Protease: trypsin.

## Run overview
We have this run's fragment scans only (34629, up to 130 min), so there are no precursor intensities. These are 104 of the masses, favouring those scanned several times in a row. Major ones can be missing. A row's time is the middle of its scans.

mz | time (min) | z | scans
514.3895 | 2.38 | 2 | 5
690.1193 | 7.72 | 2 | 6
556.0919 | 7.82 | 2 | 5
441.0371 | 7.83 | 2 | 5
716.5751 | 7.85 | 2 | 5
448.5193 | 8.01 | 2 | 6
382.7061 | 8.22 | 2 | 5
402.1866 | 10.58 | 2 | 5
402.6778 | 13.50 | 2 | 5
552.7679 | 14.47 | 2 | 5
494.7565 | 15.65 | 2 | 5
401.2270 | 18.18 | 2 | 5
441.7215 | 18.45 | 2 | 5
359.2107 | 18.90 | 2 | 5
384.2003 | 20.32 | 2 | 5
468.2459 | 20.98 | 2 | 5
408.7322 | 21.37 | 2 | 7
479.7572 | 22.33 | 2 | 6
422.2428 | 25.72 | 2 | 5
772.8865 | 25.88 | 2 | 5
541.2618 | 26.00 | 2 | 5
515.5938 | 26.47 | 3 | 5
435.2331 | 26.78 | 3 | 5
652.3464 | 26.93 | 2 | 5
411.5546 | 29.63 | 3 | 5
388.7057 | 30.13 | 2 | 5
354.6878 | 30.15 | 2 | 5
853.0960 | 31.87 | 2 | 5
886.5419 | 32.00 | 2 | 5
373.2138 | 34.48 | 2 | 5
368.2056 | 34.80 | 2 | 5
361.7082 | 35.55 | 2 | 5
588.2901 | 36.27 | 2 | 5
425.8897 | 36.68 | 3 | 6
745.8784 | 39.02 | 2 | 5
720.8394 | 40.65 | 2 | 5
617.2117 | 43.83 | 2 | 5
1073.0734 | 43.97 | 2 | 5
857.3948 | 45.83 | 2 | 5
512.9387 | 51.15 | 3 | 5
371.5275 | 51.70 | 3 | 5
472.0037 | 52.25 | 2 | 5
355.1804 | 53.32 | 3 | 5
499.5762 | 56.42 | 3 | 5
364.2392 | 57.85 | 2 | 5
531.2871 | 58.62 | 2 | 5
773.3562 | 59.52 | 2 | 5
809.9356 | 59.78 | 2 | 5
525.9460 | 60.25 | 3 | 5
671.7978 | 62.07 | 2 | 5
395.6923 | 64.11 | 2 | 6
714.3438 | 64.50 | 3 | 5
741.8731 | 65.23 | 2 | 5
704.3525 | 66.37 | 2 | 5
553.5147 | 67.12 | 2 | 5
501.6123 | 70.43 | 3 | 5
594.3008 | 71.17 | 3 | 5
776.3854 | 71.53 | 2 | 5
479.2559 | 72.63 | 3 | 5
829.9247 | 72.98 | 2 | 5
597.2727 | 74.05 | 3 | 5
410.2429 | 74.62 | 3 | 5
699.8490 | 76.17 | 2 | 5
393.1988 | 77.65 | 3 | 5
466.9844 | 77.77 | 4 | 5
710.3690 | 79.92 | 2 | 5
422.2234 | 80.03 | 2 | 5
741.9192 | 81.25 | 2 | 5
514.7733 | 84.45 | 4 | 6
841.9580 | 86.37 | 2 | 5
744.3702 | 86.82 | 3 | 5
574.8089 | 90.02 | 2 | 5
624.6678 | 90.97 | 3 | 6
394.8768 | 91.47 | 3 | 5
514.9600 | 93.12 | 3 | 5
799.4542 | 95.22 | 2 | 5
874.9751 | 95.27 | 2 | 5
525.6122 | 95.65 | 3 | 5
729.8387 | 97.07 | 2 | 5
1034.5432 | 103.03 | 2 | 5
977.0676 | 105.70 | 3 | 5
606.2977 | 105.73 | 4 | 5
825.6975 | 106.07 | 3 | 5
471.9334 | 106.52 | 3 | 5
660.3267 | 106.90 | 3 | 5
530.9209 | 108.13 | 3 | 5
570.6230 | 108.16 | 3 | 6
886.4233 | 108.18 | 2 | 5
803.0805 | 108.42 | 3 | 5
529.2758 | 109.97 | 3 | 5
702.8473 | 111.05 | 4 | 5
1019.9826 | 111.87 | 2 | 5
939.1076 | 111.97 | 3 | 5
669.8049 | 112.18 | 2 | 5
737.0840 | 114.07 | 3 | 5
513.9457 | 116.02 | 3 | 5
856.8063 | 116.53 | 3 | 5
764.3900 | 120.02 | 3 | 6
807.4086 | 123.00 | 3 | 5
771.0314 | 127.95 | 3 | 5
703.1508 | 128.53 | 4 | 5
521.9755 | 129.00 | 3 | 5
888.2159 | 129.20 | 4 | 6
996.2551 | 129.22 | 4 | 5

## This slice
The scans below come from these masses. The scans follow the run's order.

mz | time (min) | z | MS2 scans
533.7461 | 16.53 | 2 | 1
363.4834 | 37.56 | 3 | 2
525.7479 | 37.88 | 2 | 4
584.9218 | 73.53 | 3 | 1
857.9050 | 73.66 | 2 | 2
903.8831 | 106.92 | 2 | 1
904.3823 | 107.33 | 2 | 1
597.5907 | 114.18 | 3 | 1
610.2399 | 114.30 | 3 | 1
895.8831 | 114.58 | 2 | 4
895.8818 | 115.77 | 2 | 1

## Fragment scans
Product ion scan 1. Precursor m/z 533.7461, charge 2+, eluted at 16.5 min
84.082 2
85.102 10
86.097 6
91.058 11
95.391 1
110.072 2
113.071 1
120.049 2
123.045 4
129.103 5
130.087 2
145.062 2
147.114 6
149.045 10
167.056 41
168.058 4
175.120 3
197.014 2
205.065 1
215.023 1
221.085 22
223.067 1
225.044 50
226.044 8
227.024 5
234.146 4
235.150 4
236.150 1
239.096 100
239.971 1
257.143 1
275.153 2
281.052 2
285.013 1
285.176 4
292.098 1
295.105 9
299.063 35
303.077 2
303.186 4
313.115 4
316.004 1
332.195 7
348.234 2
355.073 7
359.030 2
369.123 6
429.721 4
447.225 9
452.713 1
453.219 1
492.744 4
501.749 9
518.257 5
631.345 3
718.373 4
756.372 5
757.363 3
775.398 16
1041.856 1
Ranked matches:
- SGM(ox)GSLADGQK, strong
Assignments:
K-NH3 immonium: 84.082
L/I immonium: 86.097
y_1-H2O: 129.103
y_1-NH3: 130.087
b_2: 145.062
y_1: 147.114
b_3: 292.098
y_3: 332.195
y_4: 447.225
y_9-H2O++: 452.713
y_9-H2O++ isotope: 453.219
precursor-CH4SO++: 501.749
y_5: 518.257
y_6: 631.345
y_7: 718.373
y_8: 775.398

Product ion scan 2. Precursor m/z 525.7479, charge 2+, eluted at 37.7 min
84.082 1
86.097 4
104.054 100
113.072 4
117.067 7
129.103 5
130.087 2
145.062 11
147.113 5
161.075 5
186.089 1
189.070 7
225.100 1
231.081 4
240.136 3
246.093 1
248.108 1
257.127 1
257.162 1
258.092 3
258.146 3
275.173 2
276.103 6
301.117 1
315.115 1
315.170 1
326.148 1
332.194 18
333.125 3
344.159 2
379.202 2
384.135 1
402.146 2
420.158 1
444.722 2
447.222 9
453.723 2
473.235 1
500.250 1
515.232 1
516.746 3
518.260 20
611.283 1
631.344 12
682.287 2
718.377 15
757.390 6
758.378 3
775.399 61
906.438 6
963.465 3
Against scan 1, the neutral mass is about 16.00 Da lighter. Recurring here: that scan's b_2, y_1, y_3, y_4, y_5, y_6, y_7 and y_8. Shifted by that mass: scan 1's b_3 to 276.103.
Ranked matches:
- SGMGSLADGQK, very strong
Assignments:
K-NH3 immonium: 84.082
L/I immonium: 86.097
M immonium: 104.054
a_2: 117.067
y_1-H2O: 129.103
y_1-NH3: 130.087
b_2: 145.062
y_1: 147.113
int(GM-CO): 161.075
int(GQ): 186.089
int(GM): 189.070
int(GMG): 246.093
a_3: 248.108
y_2-H2O: 257.162
b_3-H2O: 258.092
y_2-NH3: 258.146
y_2: 275.173
b_3: 276.103
int(DGQ): 301.117
b_4-H2O: 315.115
y_3-NH3: 315.170
y_3: 332.194
b_4: 333.125
y_8-H2O++: 379.202
b_5-H2O: 402.146
b_5: 420.158
y_9-H2O++: 444.722
y_4: 447.222
y_9++: 453.723
y_5-H2O: 500.250
b_6-H2O: 515.232
precursor-H2O++: 516.746
y_5: 518.260
y_6: 631.344
y_7: 718.377
y_8-H2O: 757.390
y_8-NH3: 758.378
y_8: 775.399
y_9: 906.438
y_10: 963.465

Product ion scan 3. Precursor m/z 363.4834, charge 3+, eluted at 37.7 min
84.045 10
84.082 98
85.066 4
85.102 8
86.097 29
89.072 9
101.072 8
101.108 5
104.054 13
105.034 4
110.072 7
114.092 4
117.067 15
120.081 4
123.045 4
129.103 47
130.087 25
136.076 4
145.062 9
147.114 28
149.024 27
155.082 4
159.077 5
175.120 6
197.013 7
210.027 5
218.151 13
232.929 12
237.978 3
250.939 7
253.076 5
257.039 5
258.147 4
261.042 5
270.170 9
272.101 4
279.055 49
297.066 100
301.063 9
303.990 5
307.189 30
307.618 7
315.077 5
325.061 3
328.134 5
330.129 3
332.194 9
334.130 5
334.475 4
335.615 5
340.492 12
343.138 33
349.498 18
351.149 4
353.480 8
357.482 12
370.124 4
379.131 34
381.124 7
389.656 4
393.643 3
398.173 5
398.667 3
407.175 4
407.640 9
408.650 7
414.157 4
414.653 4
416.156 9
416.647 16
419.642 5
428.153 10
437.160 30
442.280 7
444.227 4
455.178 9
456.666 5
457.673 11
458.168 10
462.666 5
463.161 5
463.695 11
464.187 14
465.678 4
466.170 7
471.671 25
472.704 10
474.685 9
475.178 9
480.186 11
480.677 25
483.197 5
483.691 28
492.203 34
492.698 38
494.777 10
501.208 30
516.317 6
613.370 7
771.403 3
Compared with scan 2, the neutral mass is about 37.95 Da heavier. Shared peaks include scan 2's b_2, y_1 and y_3.
Ranked matches:
- SGMGSLADGQK, carrying a calcium ion in place of two protons (+37.947 Da) at an undetermined site, strong
Assignments:
Q-NH3 immonium: 84.045
K-NH3 immonium: 84.082
L/I immonium: 86.097
Q immonium: 101.072
K immonium: 101.108
M immonium: 104.054
a_2: 117.067
y_1-H2O: 129.103
y_1-NH3: 130.087
b_2: 145.062
y_1: 147.114
y_2-NH3: 258.147
y_3: 332.194
y_10+++: 334.475
precursor-H2O+++: 357.482
y_8-H2O++: 398.173
y_8-NH3++: 398.667
y_8++: 407.175
y_9-H2O++: 463.695
y_9-NH3++: 464.187
y_10-H2O++: 492.203
y_10-NH3++: 492.698
y_10++: 501.208

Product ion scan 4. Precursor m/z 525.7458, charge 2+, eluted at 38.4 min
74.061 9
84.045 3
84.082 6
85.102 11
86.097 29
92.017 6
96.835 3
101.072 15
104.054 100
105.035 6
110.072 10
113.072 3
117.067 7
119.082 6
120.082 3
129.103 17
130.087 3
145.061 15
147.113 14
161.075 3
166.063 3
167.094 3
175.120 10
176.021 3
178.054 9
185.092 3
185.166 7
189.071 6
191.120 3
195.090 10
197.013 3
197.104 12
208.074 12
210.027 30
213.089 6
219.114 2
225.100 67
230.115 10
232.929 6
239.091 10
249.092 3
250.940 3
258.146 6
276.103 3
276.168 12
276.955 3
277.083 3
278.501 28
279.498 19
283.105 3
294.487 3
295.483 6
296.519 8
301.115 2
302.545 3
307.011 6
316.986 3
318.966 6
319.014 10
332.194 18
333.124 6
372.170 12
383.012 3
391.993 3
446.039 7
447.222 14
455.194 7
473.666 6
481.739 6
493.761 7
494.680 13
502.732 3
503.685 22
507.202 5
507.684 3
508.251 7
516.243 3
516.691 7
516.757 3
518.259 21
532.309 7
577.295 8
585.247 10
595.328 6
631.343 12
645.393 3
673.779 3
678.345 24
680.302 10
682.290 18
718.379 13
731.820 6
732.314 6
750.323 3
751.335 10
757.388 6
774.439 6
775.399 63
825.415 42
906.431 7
The same precursor as scan 2. The peaks in common include that scan's y_1, y_3, y_4, y_5, y_6, y_7, y_8 and y_9.
Ranked matches:
- SGMGSLADGQK, very strong
Assignments:
Q-NH3 immonium: 84.045
K-NH3 immonium: 84.082
L/I immonium: 86.097
Q immonium: 101.072
M immonium: 104.054
a_2: 117.067
y_1-H2O: 129.103
y_1-NH3: 130.087
b_2: 145.061
y_1: 147.113
y_2-NH3: 258.146
b_3: 276.103
y_3: 332.194
b_4: 333.124
y_4: 447.222
y_5: 518.259
y_6: 631.343
y_7: 718.379
y_8-H2O: 757.388
y_8: 775.399
y_9: 906.431
Apparently also in the isolation window: DGQAGDGEFR [z=2] - y_1 175.120, b_3 301.115, y_4 508.251, y_6 680.302, y_7 751.335

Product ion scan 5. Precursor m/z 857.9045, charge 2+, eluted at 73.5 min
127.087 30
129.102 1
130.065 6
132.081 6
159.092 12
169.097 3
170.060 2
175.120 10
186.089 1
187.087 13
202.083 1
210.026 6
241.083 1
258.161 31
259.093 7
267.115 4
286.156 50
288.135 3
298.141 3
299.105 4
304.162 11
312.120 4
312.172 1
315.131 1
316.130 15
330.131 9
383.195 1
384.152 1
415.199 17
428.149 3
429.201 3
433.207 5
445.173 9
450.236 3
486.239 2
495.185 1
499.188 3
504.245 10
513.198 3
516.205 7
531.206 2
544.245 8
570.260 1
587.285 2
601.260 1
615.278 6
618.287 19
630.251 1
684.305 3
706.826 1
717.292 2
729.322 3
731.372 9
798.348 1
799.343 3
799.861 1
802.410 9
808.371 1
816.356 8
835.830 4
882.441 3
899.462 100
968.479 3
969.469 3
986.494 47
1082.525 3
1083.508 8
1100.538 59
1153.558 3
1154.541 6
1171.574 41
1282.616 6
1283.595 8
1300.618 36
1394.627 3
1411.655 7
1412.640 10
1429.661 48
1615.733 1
Ranked matches:
- VWEEANSPALNAEER, very strong
Assignments:
W immonium: 159.092
int(PA): 169.097
y_1: 175.120
int(AN): 186.089
int(NS): 202.083
int(EE-H2O): 241.083
a_2: 258.161
int(EE): 259.093
b_2: 286.156
int(WE-CO): 288.135
y_2: 304.162
int(EEA-H2O): 312.120
int(EAN): 315.131
int(WE): 316.130
int(EEA): 330.131
b_3: 415.199
y_3: 433.207
int(WEE): 445.173
y_8++: 450.236
y_4: 504.245
b_4: 544.245
a_5: 587.285
y_5-NH3: 601.260
b_5: 615.278
y_5: 618.287
y_13-NH3++: 706.826
b_6: 729.322
y_6: 731.372
b_7-H2O: 798.348
y_14-NH3++: 799.861
y_7: 802.410
y_14++: 808.371
b_7: 816.356
y_8-NH3: 882.441
y_8: 899.462
y_9-H2O: 968.479
y_9-NH3: 969.469
y_9: 986.494
y_10-H2O: 1082.525
y_10-NH3: 1083.508
y_10: 1100.538
y_11-H2O: 1153.558
y_11-NH3: 1154.541
y_11: 1171.574
b_12: 1282.616
y_12-NH3: 1283.595
y_12: 1300.618
b_13-NH3: 1394.627
b_13: 1411.655
y_13-NH3: 1412.640
y_13: 1429.661
y_14: 1615.733

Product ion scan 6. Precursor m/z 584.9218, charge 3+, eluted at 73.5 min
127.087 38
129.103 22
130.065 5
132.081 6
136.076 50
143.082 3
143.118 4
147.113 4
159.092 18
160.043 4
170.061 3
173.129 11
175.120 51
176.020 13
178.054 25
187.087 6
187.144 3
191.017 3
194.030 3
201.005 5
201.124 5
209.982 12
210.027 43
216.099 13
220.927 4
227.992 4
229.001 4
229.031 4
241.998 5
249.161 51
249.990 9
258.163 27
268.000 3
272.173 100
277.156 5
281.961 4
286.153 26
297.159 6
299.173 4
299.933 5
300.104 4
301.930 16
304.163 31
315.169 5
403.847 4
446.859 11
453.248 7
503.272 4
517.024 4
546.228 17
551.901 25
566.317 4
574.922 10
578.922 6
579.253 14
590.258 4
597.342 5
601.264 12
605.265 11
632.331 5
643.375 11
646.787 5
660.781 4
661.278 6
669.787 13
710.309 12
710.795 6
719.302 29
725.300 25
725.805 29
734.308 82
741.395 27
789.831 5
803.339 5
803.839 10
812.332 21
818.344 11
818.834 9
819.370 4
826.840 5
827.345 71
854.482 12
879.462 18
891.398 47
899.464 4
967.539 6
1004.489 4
Ranked matches: unassigned

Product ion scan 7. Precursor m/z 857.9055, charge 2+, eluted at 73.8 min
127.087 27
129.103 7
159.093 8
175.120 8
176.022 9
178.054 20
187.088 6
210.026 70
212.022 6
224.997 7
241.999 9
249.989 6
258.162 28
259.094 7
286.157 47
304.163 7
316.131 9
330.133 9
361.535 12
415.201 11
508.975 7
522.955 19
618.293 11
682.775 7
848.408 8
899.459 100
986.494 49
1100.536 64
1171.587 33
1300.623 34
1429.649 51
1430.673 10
Same precursor as scan 5 and at about the same time. Recurring here: scan 5's y_2, y_5, y_8, y_9, y_10, y_11, y_12 and y_13.
Ranked matches:
- VWEEANSPALNAEER, very strong
Assignments:
W immonium: 159.093
y_1: 175.120
a_2: 258.162
int(EE): 259.094
b_2: 286.157
y_2: 304.163
int(WE): 316.131
int(EEA): 330.133
b_3: 415.201
y_5: 618.293
y_8: 899.459
y_9: 986.494
y_10: 1100.536
y_11: 1171.587
y_12: 1300.623
y_13: 1429.649

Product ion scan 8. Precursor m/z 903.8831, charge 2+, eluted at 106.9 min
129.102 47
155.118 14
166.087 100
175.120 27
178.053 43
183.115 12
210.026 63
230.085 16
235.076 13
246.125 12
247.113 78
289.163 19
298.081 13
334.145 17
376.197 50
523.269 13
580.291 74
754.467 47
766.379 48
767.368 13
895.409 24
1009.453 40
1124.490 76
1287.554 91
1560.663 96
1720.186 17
Ranked matches:
- VM(ox)SWYDNEWGFSNR, very strong
Assignments:
y_1: 175.120
b_2-CH4SO: 183.115
int(M(ox)S): 235.076
b_2: 247.113
y_2: 289.163
b_3: 334.145
y_3: 376.197
y_4: 523.269
y_5: 580.291
y_6: 766.379
y_7: 895.409
y_8: 1009.453
y_9: 1124.490
y_10: 1287.554
y_12: 1560.663

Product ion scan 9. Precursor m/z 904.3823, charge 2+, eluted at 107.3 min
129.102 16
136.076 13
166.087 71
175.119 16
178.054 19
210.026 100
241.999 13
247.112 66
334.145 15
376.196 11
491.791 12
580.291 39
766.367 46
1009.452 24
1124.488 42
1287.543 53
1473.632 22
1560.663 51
Ranked matches:
- VM(ox)SWYDNEWGFSNR via the M+1 peak, very strong
Assignments:
Y immonium: 136.076
y_1: 175.119
b_2: 247.112
b_3: 334.145
y_3: 376.196
y_5: 580.291
y_6: 766.367
y_8: 1009.452
y_9: 1124.488
y_10: 1287.543
y_11: 1473.632
y_12: 1560.663

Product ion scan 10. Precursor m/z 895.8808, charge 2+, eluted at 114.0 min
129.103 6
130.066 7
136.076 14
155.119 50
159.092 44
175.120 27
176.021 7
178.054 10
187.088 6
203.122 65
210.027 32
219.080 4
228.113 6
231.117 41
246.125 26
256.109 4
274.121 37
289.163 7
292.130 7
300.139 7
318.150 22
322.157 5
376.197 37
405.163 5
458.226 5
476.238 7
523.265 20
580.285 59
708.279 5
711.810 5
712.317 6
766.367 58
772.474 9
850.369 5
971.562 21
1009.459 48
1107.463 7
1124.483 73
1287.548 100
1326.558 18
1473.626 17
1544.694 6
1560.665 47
Against scan 8, the neutral mass is about 16.00 Da lighter. The peaks in common include that scan's y_3, y_4, y_5, y_6, y_8, y_9, y_10 and y_12.
Ranked matches:
- VMSWYDNEWGFSNR, very strong
Assignments:
Y immonium: 136.076
W immonium: 159.092
y_1: 175.120
a_2: 203.122
int(MS): 219.080
b_2: 231.117
int(SW-CO): 246.125
int(SW-H2O): 256.109
int(SW): 274.121
y_2: 289.163
int(GFS): 292.130
b_3-H2O: 300.139
b_3: 318.150
y_3: 376.197
int(MSW): 405.163
y_4: 523.265
y_5: 580.285
y_6: 766.367
y_8: 1009.459
y_9-NH3: 1107.463
y_9: 1124.483
y_10: 1287.548
y_11: 1473.626
y_12: 1560.665

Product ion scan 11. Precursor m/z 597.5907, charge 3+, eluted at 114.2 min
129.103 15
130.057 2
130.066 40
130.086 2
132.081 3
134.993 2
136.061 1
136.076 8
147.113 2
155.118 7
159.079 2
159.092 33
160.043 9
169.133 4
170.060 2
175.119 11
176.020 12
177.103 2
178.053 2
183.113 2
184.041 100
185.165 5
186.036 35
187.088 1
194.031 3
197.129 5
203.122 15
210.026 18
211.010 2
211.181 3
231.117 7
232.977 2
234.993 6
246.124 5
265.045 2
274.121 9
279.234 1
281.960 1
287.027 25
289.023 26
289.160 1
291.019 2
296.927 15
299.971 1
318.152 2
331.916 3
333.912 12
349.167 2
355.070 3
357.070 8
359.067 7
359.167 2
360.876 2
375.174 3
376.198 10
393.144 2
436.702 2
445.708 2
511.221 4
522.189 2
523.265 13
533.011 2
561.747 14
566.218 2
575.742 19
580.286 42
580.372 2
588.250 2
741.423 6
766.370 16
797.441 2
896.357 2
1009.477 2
The same neutral mass as scan 10, in a different charge state and at about the same time. Shared peaks include scan 10's b_2, b_3, y_1, y_2, y_3, y_4, y_5 and y_6.
Ranked matches:
- VMSWYDNEWGFSNR, very strong
Assignments:
Y immonium: 136.076
W immonium: 159.092
y_1: 175.119
a_2: 203.122
b_2: 231.117
y_2: 289.160
b_3: 318.152
y_3-NH3: 359.167
y_6-NH3++: 375.174
y_3: 376.198
int(YDN): 393.144
int(YDNE): 522.189
y_4: 523.265
y_5: 580.286
y_6: 766.370
b_7: 896.357

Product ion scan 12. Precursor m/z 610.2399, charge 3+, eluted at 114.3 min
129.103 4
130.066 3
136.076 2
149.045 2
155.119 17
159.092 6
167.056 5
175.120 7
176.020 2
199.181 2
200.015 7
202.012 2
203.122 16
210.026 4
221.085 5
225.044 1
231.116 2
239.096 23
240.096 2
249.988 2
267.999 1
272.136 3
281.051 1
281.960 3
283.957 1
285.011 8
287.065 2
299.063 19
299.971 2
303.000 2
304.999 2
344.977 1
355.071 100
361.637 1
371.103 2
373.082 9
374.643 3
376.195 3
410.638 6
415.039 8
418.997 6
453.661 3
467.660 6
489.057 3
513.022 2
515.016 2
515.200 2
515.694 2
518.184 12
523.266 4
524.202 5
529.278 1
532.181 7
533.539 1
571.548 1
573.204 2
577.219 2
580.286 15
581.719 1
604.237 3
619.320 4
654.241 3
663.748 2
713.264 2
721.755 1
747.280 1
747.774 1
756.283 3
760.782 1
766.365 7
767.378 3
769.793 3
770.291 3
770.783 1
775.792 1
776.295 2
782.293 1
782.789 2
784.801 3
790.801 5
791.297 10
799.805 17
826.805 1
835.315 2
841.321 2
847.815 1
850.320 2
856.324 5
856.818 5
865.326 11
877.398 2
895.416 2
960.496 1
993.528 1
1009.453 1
Against scan 11, the neutral mass is about 37.95 Da heavier. The peaks in common include scan 11's b_2, y_1, y_3, y_4, y_5 and y_6.
Ranked matches:
- VMSWYDNEWGFSNR with a calcium ion in place of two protons (+37.947 Da); the site is not settled, strong
Assignments:
Y immonium: 136.076
W immonium: 159.092
y_1: 175.120
a_2: 203.122
b_2: 231.116
y_2-NH3: 272.136
y_3: 376.195
y_4: 523.266
y_12+++: 533.539
y_9-NH3++: 573.204
y_13+++: 577.219
y_5: 580.286
y_9++: 581.719
precursor-H2O+++: 604.237
y_10-H2O++: 654.241
y_11-H2O++: 747.280
y_11-NH3++: 747.774
y_11++: 756.283
y_6: 766.365
y_12-H2O++: 790.801
y_12-NH3++: 791.297
y_12++: 799.805
y_13-H2O++: 856.324
y_13-NH3++: 856.818
y_13++: 865.326
y_7-H2O: 877.398
y_7: 895.416
y_8: 1009.453

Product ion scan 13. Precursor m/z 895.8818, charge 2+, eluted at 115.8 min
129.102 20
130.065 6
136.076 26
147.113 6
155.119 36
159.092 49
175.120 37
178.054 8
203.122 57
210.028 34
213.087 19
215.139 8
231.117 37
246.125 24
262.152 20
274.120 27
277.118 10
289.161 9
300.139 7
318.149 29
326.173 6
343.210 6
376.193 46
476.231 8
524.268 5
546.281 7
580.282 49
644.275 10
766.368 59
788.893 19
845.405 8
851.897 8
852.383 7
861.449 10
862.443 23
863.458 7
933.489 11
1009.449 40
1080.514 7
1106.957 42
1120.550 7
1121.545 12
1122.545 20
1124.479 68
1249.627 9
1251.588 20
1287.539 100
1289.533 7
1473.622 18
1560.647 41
Same neutral mass as scan 11, in a different charge state, but 2 min later. Recurring here: that scan's b_2, b_3, y_1, y_2, y_3, y_5 and y_6.
Ranked matches:
- VMSWYDNEWGFSNR, very strong
Assignments:
Y immonium: 136.076
W immonium: 159.092
y_1: 175.120
a_2: 203.122
b_2: 231.117
int(SW-CO): 246.125
int(SW): 274.120
y_2: 289.161
b_3-H2O: 300.139
b_3: 318.149
y_3: 376.193
y_5: 580.282
y_10++: 644.275
y_6: 766.368
y_8: 1009.449
y_9: 1124.479
y_10: 1287.539
y_11: 1473.622
y_12: 1560.647

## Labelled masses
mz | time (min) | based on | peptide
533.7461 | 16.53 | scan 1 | SGM(ox)GSLADGQK
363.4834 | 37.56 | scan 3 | SGMGSLADGQK and a calcium ion in place of two protons (+37.947 Da), position not fixed by the fragments
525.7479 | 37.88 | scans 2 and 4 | SGMGSLADGQK
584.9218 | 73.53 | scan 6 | unknown
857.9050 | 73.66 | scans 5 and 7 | VWEEANSPALNAEER
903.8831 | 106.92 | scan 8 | VM(ox)SWYDNEWGFSNR
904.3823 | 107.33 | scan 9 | VM(ox)SWYDNEWGFSNR via the M+1 peak
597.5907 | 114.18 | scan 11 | VMSWYDNEWGFSNR
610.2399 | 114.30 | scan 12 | VMSWYDNEWGFSNR and a calcium ion in place of two protons (+37.947 Da), position not fixed by the fragments
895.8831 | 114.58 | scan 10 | VMSWYDNEWGFSNR
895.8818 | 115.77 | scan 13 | VMSWYDNEWGFSNR